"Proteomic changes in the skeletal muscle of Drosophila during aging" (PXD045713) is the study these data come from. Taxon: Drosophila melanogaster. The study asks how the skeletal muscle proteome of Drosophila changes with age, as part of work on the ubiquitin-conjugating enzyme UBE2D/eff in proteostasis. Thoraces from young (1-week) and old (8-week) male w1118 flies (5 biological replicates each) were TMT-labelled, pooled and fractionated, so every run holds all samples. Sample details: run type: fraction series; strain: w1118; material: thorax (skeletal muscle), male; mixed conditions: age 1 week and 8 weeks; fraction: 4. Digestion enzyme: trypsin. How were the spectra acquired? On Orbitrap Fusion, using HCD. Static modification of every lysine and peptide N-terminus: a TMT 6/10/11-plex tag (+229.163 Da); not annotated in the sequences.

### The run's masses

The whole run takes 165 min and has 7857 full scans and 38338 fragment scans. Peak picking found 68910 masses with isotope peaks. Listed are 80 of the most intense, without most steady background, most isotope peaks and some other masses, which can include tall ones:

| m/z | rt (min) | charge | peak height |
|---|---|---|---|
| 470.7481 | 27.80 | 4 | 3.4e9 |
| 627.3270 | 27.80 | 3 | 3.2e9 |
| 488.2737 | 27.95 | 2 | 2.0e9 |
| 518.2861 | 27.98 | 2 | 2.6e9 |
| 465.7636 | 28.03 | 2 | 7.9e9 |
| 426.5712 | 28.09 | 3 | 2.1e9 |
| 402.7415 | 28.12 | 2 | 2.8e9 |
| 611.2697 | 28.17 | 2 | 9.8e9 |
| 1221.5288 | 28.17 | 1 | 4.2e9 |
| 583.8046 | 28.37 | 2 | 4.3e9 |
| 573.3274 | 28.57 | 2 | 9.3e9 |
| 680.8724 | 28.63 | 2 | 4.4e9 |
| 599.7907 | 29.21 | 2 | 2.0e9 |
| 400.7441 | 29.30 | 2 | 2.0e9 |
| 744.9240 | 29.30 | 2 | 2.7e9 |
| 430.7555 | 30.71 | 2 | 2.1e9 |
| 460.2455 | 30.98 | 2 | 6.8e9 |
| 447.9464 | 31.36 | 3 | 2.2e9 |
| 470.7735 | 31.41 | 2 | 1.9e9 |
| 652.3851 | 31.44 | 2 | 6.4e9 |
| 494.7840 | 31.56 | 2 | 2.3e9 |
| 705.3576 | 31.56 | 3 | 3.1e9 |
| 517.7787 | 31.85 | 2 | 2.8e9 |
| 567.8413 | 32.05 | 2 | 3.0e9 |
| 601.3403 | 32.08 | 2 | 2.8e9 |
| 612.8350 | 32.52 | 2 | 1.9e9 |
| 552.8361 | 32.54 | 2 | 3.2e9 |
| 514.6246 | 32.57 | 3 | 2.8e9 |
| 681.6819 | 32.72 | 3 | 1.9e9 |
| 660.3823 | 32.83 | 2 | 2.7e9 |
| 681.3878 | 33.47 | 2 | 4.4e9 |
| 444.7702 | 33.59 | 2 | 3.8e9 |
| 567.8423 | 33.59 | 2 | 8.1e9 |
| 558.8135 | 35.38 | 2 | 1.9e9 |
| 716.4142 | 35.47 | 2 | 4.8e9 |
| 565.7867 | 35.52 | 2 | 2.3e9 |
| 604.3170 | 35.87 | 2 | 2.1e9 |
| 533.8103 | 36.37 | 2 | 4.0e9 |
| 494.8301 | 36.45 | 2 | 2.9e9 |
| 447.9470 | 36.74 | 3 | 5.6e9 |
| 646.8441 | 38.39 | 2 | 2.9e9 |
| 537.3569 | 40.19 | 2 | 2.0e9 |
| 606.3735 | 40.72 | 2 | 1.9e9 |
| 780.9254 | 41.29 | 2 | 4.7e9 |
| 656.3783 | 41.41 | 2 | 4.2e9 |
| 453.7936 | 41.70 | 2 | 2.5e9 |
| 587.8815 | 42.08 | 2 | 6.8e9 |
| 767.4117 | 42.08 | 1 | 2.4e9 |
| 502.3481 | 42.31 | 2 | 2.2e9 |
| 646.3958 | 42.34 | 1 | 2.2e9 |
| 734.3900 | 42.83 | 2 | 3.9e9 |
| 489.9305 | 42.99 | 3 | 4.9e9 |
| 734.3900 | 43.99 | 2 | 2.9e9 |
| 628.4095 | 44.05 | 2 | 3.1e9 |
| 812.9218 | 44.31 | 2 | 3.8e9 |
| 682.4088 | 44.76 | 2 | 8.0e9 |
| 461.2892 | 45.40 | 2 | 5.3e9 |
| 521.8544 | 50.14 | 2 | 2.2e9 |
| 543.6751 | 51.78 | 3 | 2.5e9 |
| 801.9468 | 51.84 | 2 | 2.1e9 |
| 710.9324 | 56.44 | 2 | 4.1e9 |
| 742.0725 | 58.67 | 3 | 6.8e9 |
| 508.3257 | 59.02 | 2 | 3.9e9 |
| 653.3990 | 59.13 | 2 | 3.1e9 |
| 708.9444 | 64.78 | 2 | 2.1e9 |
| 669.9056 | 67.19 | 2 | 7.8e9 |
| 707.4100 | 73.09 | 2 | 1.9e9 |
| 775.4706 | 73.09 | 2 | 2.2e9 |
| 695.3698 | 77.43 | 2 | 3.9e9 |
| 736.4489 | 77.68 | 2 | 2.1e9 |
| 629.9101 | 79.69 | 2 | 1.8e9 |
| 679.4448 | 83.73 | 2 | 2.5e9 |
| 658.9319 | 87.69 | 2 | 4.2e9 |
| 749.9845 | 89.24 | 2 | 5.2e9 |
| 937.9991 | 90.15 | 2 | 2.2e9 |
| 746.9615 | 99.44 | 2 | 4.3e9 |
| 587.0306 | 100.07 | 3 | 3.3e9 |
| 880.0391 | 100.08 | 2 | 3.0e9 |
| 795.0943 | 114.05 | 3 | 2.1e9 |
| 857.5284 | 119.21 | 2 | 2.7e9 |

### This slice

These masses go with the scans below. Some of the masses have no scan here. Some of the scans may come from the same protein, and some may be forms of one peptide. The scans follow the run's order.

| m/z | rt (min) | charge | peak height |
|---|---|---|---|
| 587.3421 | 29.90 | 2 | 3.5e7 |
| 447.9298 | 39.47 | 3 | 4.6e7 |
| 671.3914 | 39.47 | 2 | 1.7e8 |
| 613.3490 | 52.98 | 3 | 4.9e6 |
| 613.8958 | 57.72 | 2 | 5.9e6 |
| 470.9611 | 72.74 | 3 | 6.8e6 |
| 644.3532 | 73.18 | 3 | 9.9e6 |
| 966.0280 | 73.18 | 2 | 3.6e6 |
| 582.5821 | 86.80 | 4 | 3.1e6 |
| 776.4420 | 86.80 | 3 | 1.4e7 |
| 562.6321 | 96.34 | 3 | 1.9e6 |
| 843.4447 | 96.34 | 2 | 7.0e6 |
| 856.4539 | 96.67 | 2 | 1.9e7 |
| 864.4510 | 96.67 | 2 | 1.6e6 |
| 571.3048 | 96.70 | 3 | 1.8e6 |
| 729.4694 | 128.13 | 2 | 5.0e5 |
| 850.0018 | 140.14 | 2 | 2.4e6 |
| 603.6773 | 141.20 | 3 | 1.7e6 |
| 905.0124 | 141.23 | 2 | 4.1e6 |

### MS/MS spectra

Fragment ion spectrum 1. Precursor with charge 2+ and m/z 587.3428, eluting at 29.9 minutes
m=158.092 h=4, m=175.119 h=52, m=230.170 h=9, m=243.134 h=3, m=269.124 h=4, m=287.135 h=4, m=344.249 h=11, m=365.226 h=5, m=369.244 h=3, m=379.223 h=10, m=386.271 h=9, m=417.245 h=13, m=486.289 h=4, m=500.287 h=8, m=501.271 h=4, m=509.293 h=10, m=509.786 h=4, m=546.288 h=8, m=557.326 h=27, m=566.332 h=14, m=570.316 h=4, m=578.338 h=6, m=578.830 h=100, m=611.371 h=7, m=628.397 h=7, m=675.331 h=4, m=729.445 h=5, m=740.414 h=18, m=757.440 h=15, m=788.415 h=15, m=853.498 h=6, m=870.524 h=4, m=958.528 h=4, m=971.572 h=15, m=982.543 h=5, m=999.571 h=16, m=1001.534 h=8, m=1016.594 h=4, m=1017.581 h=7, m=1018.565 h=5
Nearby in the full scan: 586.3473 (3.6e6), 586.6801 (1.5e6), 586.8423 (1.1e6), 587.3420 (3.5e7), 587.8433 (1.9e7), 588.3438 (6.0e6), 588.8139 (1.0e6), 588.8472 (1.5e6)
Proposed peptides: {"RLEEIER": "99%"}
From: RE12806p (SmydA-3, Q9VKN9)
Annotated peaks:
158.092: y1-NH3
175.119: y1
230.170: tag ion
243.134: LE internal
287.135: y2-NH3
379.223: b4(2+)
386.271: b1
417.245: y3
500.287: b6(2+)
546.288: y4
578.338: precursor-H2O(2+)
578.830: precursor-NH3(2+)
611.371: b3-NH3
628.397: b3
675.331: y5
729.445: a4
740.414: b4-NH3
757.440: b4
788.415: y6
853.498: b5-NH3
870.524: b5
971.572: a6
982.543: b6-NH3
999.571: b6

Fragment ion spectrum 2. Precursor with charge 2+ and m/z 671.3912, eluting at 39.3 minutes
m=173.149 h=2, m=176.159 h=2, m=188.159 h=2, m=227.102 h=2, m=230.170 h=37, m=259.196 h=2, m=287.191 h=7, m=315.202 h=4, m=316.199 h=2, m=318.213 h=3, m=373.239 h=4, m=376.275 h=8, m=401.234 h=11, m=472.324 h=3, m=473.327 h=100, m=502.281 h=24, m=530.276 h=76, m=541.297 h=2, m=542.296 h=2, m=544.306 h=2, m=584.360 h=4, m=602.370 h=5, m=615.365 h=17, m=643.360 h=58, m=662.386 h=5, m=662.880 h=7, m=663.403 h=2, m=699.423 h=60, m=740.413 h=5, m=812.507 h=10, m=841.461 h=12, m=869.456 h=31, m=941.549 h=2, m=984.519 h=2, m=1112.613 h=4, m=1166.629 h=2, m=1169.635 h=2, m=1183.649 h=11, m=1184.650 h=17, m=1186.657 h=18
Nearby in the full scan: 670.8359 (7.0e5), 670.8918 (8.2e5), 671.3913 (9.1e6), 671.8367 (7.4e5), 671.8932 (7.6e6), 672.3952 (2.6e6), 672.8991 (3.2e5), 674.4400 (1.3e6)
Proposed peptides: {"GNELPEPK": "99%"}
From: Atlastin (atl, Q9VC57)
Annotated peaks:
227.102: PE internal
230.170: tag ion
259.196: a1
287.191: b1
373.239: a2
376.275: y1
401.234: b2
473.327: y2
502.281: a3
530.276: b3
584.360: y3-H2O
602.370: y3
615.365: a4
643.360: b4
662.386: precursor-H2O(2+)
662.880: precursor-NH3(2+)
699.423: y4
740.413: b5
812.507: y5
841.461: a6
869.456: b6
941.549: y6

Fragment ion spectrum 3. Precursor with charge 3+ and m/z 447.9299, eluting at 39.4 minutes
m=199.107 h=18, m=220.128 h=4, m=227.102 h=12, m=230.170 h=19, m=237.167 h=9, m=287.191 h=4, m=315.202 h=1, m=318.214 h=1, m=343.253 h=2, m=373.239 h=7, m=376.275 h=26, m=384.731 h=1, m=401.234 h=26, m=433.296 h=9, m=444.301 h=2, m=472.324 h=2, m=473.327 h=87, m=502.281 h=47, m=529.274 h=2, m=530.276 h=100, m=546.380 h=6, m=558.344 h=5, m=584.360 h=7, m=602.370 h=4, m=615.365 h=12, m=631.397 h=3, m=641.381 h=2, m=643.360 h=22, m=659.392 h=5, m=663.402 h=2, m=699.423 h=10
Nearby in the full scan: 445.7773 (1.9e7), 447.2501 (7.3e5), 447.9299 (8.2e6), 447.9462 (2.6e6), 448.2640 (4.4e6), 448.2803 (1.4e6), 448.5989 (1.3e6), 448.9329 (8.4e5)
Same neutral mass as scan 2, in a different charge state and at about the same time. Recurring here: that scan's b1, b2, b3, b4, y1, y2, y3 and y4.
Proposed peptides: {"GNELPEPK": "99%"}
From: Atlastin (atl, Q9VC57)
Annotated peaks:
199.107: PE-CO internal
227.102: PE internal
230.170: tag ion
237.167: y2(2+)
287.191: b1
373.239: a2
376.275: y1
401.234: b2
473.327: y2
502.281: a3
530.276: b3
584.360: y3-H2O
602.370: y3
615.365: a4
643.360: b4
699.423: y4

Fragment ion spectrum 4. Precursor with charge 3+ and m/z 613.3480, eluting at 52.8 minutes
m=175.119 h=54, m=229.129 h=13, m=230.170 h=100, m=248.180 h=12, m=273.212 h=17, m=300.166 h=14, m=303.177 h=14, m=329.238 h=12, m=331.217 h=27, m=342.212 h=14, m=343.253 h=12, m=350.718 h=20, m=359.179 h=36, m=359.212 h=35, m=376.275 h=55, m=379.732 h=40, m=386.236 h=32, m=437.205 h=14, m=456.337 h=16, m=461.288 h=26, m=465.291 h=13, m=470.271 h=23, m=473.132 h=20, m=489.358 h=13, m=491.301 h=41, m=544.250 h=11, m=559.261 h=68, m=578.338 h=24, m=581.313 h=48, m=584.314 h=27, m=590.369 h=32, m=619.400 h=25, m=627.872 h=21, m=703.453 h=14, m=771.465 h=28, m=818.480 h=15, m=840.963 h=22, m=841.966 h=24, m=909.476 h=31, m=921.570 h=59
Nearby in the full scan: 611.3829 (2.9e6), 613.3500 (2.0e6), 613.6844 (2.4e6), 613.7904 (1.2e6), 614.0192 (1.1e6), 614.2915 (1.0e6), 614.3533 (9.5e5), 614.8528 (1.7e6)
Proposed peptides: {"ILYPGRPEVPPSQR": "70%"}
From: Transport and Golgi organization protein 1 (Tango1, Q9VMA7), if the peptide is right
Annotated peaks:
175.119: y1
230.170: tag ion
303.177: y2
343.253: b1
456.337: b2
465.291: b6(2+)
578.338: b8(2+)
584.314: y5
619.400: b3
627.872: b9(2+)
909.476: y8

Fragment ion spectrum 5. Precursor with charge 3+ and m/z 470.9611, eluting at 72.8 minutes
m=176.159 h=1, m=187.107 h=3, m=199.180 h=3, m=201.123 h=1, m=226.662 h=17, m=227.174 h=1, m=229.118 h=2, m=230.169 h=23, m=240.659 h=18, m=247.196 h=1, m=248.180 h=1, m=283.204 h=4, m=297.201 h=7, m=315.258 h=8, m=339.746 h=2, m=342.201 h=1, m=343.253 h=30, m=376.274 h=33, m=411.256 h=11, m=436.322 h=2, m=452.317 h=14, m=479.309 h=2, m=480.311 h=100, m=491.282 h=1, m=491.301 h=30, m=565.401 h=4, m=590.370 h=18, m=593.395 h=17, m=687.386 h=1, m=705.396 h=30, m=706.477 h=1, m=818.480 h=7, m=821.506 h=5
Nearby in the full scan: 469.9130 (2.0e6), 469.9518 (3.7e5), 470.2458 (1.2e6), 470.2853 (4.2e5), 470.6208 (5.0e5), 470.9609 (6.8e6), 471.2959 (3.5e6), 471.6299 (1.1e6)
Proposed peptides: {"LHLLDVDK": "99%"}
From: Geranylgeranyl transferase type-2 subunit beta (RabGGTb, Q9XZ68)
Annotated peaks:
199.180: LL-CO internal
201.123: LD-CO internal
227.174: LL internal
229.118: LD internal
230.169: tag ion
240.659: b2(2+)
297.201: b3(2+)
315.258: a1
342.201: LLD internal
343.253: b1
376.274: y1
411.256: b5(2+)
452.317: a2
480.311: b2
491.301: y2
565.401: a3
590.370: y3
593.395: b3
687.386: y4-H2O
705.396: y4
706.477: b4
818.480: y5
821.506: b5

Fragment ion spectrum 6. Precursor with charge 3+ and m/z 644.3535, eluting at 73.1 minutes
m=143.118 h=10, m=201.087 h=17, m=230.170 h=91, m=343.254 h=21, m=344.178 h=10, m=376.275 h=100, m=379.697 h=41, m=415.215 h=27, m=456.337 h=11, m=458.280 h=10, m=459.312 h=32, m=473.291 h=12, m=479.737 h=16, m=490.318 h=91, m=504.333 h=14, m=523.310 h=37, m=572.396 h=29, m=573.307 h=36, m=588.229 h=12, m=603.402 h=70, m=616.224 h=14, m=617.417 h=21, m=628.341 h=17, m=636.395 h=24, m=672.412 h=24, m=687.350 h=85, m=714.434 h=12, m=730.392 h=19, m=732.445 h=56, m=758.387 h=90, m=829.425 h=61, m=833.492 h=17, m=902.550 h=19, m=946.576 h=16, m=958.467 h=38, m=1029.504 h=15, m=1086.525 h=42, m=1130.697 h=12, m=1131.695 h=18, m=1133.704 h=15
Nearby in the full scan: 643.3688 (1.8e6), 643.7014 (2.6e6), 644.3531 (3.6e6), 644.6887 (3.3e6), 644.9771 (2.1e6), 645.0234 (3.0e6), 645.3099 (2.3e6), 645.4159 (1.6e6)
Proposed peptides: {"DLDNAAEAGLELNK": "98%"}
From: Transport and Golgi organization protein 1 (Tango1, Q9VMA7)
Annotated peaks:
201.087: AE internal
230.170: tag ion
376.275: y1
458.280: b2
473.291: y2-NH3
490.318: y2
573.307: b3
603.402: y3
687.350: b4
714.434: y4-H2O
730.392: a5
732.445: y4
758.387: b5
829.425: b6
902.550: y6
958.467: b7
1029.504: b8
1086.525: b9

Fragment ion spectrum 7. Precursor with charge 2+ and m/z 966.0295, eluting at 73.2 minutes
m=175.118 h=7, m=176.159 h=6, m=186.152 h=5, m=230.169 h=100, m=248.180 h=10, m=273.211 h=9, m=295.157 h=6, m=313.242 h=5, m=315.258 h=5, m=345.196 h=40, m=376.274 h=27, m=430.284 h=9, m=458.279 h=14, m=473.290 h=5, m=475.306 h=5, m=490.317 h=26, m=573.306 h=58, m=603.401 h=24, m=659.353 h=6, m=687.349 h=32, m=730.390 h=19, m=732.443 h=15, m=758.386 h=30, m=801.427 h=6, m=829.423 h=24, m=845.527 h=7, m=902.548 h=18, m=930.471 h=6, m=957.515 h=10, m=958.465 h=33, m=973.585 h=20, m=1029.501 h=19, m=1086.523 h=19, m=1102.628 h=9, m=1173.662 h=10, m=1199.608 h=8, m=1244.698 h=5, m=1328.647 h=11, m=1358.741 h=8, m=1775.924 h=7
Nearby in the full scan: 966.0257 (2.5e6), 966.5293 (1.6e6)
Same neutral mass as scan 6, in a different charge state and at about the same time. Recurring here: that scan's b7, b8, b9, y1, y2, y3, y4 and y6.
Proposed peptides: {"DLDNAAEAGLELNK": "99%"}
From: Transport and Golgi organization protein 1 (Tango1, Q9VMA7)
Annotated peaks:
230.169: tag ion
345.196: b1
376.274: y1
430.284: a2
458.279: b2
473.290: y2-NH3
490.317: y2
573.306: b3
603.401: y3
659.353: a4
687.349: b4
730.390: a5
732.443: y4
758.386: b5
801.427: a6
829.423: b6
845.527: y5
902.548: y6
930.471: a7
957.515: precursor-NH3(2+)
958.465: b7
973.585: y7
1029.501: b8
1086.523: b9
1102.628: y8
1173.662: y9
1199.608: b10
1244.698: y10
1328.647: b11
1358.741: y11

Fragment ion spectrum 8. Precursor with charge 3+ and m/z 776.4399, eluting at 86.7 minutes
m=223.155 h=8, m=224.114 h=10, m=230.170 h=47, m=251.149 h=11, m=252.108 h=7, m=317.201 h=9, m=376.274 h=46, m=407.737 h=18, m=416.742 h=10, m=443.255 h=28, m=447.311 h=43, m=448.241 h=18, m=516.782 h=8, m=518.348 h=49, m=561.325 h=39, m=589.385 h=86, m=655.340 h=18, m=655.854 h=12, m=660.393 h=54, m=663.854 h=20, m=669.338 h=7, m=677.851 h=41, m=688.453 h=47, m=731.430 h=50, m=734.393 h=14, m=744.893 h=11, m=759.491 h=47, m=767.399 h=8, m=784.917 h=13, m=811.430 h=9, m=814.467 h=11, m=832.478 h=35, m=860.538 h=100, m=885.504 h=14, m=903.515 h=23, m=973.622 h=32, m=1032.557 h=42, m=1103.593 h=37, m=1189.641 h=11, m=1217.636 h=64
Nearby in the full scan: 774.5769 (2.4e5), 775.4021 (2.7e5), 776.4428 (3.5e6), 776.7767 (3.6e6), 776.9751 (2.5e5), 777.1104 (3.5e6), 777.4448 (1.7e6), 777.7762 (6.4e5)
Proposed peptides: {"SMLVATAEANHLTAVAAAK": "99%"}
From: Atlastin (atl, Q9VC57)
Annotated peaks:
223.155: HL-CO internal
224.114: NH-CO internal
230.170: tag ion
251.149: HL internal
252.108: NH internal
317.201: b1
376.274: y1
447.311: y2
448.241: b2
518.348: y3
561.325: b3
589.385: y4
660.393: b4
669.338: b11-NH3(2+)
677.851: b11(2+)
688.453: y5
731.430: b5
734.393: b12(2+)
759.491: y6
784.917: b13(2+)
811.430: b14-H2O(2+)
814.467: b6-H2O
832.478: b6
860.538: y7
885.504: b7-H2O
903.515: b7
973.622: y8
1032.557: b8
1103.593: b9
1189.641: a10
1217.636: b10

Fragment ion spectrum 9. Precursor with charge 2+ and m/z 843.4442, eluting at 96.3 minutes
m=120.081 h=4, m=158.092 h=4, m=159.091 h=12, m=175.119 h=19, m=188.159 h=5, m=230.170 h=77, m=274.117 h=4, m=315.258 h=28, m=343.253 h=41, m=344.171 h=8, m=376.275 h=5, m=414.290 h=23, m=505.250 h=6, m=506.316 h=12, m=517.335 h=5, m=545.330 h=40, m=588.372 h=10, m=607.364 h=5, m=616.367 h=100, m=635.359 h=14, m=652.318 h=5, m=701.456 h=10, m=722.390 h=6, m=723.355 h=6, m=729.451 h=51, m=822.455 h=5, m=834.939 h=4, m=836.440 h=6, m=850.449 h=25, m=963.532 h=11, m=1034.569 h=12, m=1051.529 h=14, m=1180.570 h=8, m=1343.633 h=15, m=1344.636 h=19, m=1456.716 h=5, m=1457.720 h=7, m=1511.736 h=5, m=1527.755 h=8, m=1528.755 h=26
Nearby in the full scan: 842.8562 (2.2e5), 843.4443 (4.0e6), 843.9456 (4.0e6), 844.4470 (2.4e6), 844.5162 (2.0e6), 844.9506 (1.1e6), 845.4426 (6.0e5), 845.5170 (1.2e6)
Proposed peptides: {"LYESQLAFGSWR": "99%"}
From: LP09246p (Dmel\CG17715, Q8SYF7)
Annotated peaks:
120.081: imm. F
158.092: y1-NH3
159.091: imm. W
175.119: y1
230.170: tag ion
315.258: a1
343.253: b1
344.171: y2-NH3
505.250: y4
506.316: b2
607.364: a3
635.359: b3
652.318: y5
722.390: b4
723.355: y6
822.455: a5
836.440: y7
850.449: b5
963.532: b6
1034.569: b7
1051.529: y9
1180.570: y10
1343.633: y11
1344.636: y11+i

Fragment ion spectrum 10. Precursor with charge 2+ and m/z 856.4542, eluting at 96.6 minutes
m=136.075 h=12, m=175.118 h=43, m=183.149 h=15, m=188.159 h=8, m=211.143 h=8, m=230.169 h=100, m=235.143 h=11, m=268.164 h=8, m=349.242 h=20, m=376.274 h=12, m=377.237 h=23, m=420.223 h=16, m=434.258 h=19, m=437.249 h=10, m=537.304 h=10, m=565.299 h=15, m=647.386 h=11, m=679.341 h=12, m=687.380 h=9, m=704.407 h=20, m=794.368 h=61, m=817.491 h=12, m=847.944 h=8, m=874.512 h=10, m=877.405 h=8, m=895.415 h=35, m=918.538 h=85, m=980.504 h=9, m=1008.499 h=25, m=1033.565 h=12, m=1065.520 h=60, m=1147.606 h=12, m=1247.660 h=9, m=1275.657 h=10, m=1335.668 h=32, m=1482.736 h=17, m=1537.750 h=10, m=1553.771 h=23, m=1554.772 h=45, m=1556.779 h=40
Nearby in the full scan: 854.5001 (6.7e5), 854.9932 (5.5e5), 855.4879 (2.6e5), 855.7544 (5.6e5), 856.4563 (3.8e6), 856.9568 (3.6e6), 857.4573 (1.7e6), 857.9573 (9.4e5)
Proposed peptides: {"FGMNDTLGPIYVR": "99%"}
From: EG:100G10.7 protein (Spg7, O76867)
Annotated peaks:
136.075: imm. Y
175.118: y1
183.149: PI-CO internal
211.143: PI internal
230.169: tag ion
268.164: LGP internal
349.242: a1
377.237: b1
420.223: y3-NH3
434.258: b2
437.249: y3
537.304: a3
565.299: b3
647.386: y5
679.341: b4
687.380: y6-NH3
704.407: y6
794.368: b5
817.491: y7
847.944: precursor-NH3(2+)
877.405: b6-H2O
895.415: b6
918.538: y8
980.504: a7
1008.499: b7
1033.565: y9
1065.520: b8
1147.606: y10
1247.660: a10
1275.657: b10
1335.668: y12

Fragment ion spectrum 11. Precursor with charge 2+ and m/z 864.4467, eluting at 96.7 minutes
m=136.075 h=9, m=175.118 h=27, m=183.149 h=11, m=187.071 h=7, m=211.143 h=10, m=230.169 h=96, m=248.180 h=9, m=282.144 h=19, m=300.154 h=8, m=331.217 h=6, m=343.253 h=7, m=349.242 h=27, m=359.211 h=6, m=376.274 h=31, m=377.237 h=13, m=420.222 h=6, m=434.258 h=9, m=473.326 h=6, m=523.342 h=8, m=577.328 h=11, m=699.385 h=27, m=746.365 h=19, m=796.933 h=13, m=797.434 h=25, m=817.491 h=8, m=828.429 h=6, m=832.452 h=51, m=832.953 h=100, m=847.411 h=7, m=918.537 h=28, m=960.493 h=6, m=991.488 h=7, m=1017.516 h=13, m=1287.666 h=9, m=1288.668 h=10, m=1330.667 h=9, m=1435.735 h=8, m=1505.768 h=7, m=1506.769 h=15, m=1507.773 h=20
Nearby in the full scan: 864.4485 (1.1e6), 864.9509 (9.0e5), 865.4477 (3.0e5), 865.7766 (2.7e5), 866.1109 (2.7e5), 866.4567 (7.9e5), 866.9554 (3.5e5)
Relative to scan 10, this peptide measures about 15.98 Da heavier. Recurring here: that scan's b1, b2, y1, y7 and y8.
Proposed peptides: {"FGM[+15.9949]NDTLGPIYVR": "90%"}
From: EG:100G10.7 protein (Spg7, O76867)
Annotated peaks:
136.075: imm. Y
175.118: y1
230.169: tag ion
349.242: a1
377.237: b1
420.222: y3-NH3
434.258: b2
746.365: b5-CH4SO
817.491: y7
832.452: precursor-CH4SO(2+)
832.953: precursor-CH4SO(2+)+i
847.411: b6-CH4SO
918.537: y8
960.493: b7-CH4SO
1017.516: b8-CH4SO
1287.666: y12-CH4SO
1288.668: y12-CH4SO+i

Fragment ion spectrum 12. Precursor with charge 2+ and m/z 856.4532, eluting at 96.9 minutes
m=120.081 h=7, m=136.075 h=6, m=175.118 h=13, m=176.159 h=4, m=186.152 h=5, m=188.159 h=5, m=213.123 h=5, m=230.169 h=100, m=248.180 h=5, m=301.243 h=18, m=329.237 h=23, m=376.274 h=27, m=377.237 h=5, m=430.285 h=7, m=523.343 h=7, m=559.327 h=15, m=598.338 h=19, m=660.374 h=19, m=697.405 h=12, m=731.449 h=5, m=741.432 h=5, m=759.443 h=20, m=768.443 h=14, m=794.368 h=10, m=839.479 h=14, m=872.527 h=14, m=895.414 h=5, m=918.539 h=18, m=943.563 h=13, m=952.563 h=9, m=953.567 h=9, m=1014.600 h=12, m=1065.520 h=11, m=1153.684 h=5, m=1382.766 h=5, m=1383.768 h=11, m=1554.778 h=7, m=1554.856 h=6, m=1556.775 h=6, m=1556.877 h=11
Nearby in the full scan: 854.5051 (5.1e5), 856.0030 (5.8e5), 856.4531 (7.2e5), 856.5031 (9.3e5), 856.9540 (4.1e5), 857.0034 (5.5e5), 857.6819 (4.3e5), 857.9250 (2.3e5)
The same precursor as scan 10 and at about the same time. Recurring here: scan 10's b1, b5, b6, b8, y1 and y8.
Proposed peptides: {"FGMNDTLGPIYVR": "90%"}
From: EG:100G10.7 protein (Spg7, O76867)
Annotated peaks:
120.081: imm. F
136.075: imm. Y
175.118: y1
230.169: tag ion
377.237: b1
794.368: b5
895.414: b6
918.539: y8
1065.520: b8

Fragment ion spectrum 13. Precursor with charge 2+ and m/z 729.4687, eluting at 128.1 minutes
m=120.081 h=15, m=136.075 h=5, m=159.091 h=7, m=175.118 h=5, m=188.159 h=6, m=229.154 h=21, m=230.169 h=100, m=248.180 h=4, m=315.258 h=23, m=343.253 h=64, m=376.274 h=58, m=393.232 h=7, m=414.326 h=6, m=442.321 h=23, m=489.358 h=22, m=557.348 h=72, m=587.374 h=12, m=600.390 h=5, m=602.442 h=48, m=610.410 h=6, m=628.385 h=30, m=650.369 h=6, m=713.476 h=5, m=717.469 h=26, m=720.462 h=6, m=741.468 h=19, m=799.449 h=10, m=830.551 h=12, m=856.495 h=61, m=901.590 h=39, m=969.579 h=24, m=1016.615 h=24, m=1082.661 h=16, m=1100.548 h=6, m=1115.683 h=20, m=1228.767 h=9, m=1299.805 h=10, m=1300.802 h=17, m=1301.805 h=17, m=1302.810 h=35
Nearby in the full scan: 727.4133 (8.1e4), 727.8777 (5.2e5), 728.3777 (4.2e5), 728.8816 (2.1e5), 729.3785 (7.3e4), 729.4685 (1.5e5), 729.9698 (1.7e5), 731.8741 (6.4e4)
Proposed peptides: {"LVDAIDLLK": "99%"}
From: RE12806p (SmydA-3, Q9VKN9)
Annotated peaks:
230.169: tag ion
315.258: a1
343.253: b1
376.274: y1
414.326: a2
442.321: b2
489.358: y2
557.348: b3
600.390: a4
602.442: y3
628.385: b4
713.476: a5
717.469: y4
720.462: precursor-H2O(2+)
741.468: b5
830.551: y5
856.495: b6
901.590: y6
969.579: b7
1016.615: y7
1082.661: b8
1115.683: y8

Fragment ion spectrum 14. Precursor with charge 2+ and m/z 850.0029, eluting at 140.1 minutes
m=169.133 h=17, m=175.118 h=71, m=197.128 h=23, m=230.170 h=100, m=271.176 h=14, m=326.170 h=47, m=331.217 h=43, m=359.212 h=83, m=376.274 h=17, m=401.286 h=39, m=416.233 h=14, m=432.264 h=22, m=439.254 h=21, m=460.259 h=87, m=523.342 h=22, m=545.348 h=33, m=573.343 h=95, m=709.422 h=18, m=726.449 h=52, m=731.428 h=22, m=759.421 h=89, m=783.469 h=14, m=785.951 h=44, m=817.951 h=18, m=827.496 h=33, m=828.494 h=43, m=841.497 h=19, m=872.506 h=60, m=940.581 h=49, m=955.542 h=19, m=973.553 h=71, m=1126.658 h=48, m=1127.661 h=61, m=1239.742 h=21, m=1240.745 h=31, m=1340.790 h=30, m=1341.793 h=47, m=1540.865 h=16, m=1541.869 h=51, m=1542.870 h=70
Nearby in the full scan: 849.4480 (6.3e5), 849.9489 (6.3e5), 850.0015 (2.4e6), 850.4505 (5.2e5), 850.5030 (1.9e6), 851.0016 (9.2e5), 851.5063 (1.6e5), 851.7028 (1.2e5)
Proposed peptides: {"ETLWLTPVELLR": "99%"}
From: RE56218p (Dmel\CG10195, Q9VIV9)
Annotated peaks:
169.133: PV-CO internal
175.118: y1
197.128: PV internal
230.170: tag ion
271.176: y2-NH3
326.170: PVE internal
331.217: a1
359.212: b1
401.286: y3
432.264: a2
439.254: PVEL internal
460.259: b2
545.348: a3
573.343: b3
709.422: y6-NH3
726.449: y6
731.428: a4
759.421: b4
827.496: y7
872.506: b5
940.581: y8
955.542: b6-H2O
973.553: b6
1126.658: y9
1127.661: y9+i
1239.742: y10
1240.745: y10+i
1340.790: y11
1341.793: y11+i

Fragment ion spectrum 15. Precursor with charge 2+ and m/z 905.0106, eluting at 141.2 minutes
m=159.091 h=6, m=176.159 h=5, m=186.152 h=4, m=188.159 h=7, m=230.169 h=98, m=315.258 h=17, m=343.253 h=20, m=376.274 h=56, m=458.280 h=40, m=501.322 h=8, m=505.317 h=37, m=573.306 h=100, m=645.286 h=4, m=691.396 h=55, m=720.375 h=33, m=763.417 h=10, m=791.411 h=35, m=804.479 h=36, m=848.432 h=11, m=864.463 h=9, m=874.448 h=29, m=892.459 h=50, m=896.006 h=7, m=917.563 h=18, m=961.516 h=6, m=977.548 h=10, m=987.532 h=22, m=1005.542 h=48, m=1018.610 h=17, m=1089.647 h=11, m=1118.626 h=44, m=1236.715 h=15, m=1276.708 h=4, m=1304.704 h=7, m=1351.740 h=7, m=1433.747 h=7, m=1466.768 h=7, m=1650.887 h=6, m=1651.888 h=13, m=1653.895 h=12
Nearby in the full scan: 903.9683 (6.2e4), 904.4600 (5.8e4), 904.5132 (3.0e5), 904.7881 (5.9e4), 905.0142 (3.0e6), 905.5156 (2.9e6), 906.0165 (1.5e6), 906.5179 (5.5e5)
Proposed peptides: {"LDDFATLLWEK": "99%"}
From: Atlastin (atl, Q9VC57)
Annotated peaks:
159.091: imm. W
230.169: tag ion
315.258: a1
343.253: b1
376.274: y1
458.280: b2
505.317: y2
573.306: b3
691.396: y3
720.375: b4
763.417: a5
791.411: b5
804.479: y4
864.463: a6
874.448: b6-H2O
892.459: b6
896.006: precursor-H2O(2+)
917.563: y5
977.548: a7
987.532: b7-H2O
1005.542: b7
1018.610: y6
1089.647: y7
1118.626: b8
1236.715: y8
1276.708: a9
1304.704: b9
1351.740: y9
1433.747: b10
1466.768: y10

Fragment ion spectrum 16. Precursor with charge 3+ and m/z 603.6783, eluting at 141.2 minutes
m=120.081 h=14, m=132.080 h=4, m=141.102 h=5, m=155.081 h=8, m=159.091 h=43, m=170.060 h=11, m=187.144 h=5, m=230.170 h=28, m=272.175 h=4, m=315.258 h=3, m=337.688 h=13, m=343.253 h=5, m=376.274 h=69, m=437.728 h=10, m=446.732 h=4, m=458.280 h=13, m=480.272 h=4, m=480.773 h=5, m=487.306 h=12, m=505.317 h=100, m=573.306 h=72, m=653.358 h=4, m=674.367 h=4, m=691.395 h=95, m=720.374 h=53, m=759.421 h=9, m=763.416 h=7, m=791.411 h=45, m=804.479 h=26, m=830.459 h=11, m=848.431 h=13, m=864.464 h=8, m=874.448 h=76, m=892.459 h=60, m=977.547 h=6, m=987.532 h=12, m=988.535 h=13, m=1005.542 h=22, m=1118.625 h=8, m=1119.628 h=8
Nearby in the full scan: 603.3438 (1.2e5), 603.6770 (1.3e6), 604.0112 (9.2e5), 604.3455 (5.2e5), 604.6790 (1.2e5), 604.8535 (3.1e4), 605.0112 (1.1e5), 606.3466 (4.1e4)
Same neutral mass as scan 15, in a different charge state and at about the same time. Shared peaks include that scan's b5, b6, b7, b8, y1, y2, y3 and y4.
Proposed peptides: {"LDDFATLLWEK": "99%"}
From: Atlastin (atl, Q9VC57)
Annotated peaks:
120.081: imm. F
159.091: imm. W
230.170: tag ion
315.258: a1
337.688: y3-NH3(2+)
343.253: b1
376.274: y1
458.280: b2
487.306: y2-H2O
505.317: y2
573.306: b3
674.367: y3-NH3
691.395: y3
720.374: b4
763.416: a5
791.411: b5
804.479: y4
864.464: a6
874.448: b6-H2O
892.459: b6
977.547: a7
987.532: b7-H2O
988.535: b7-H2O+i
1005.542: b7
1118.625: b8
1119.628: b8+i

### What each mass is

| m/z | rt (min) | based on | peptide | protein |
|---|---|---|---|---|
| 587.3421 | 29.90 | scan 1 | RLEEIER | SmydA-3 |
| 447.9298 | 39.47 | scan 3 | GNELPEPK | atl |
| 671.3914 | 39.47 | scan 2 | GNELPEPK | atl |
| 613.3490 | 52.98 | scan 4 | ILYPGRPEVPPSQR (uncertain) | Tango1, if the peptide is right |
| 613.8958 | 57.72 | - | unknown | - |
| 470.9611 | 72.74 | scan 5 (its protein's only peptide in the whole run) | LHLLDVDK | RabGGTb (rests on one peptide) |
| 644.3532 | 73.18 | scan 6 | DLDNAAEAGLELNK | Tango1 |
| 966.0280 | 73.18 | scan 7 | DLDNAAEAGLELNK | Tango1 |
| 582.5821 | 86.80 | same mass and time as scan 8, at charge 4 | SMLVATAEANHLTAVAAAK | atl |
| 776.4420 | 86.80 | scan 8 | SMLVATAEANHLTAVAAAK | atl |
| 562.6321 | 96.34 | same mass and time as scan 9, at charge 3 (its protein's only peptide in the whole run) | LYESQLAFGSWR | LP09246p (Q8SYF7) (rests on one peptide) |
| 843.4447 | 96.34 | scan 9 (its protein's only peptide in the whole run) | LYESQLAFGSWR | LP09246p (Q8SYF7) (rests on one peptide) |
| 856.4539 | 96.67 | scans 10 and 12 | FGMNDTLGPIYVR | Spg7 |
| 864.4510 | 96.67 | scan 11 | FGM[+15.9949]NDTLGPIYVR | Spg7 |
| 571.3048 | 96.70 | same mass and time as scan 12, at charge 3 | FGMNDTLGPIYVR | Spg7 |
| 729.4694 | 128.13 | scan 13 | LVDAIDLLK | SmydA-3 |
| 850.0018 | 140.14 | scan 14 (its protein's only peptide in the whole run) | ETLWLTPVELLR | RE56218p (Q9VIV9) (rests on one peptide) |
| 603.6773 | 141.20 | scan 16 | LDDFATLLWEK | atl |
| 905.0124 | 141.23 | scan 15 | LDDFATLLWEK | atl |

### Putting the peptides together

- Scans 1 and 13: 2 peptides of RE12806p (SmydA-3, Q9VKN9). These scans cover residues 351-357 and 458-466 of its 507 residues.
- Scans 2, 3, 8, 15 and 16: 3 peptides of Atlastin (atl, Q9VC57). These scans cover residues 313-339 and 482-492 of its 541 residues.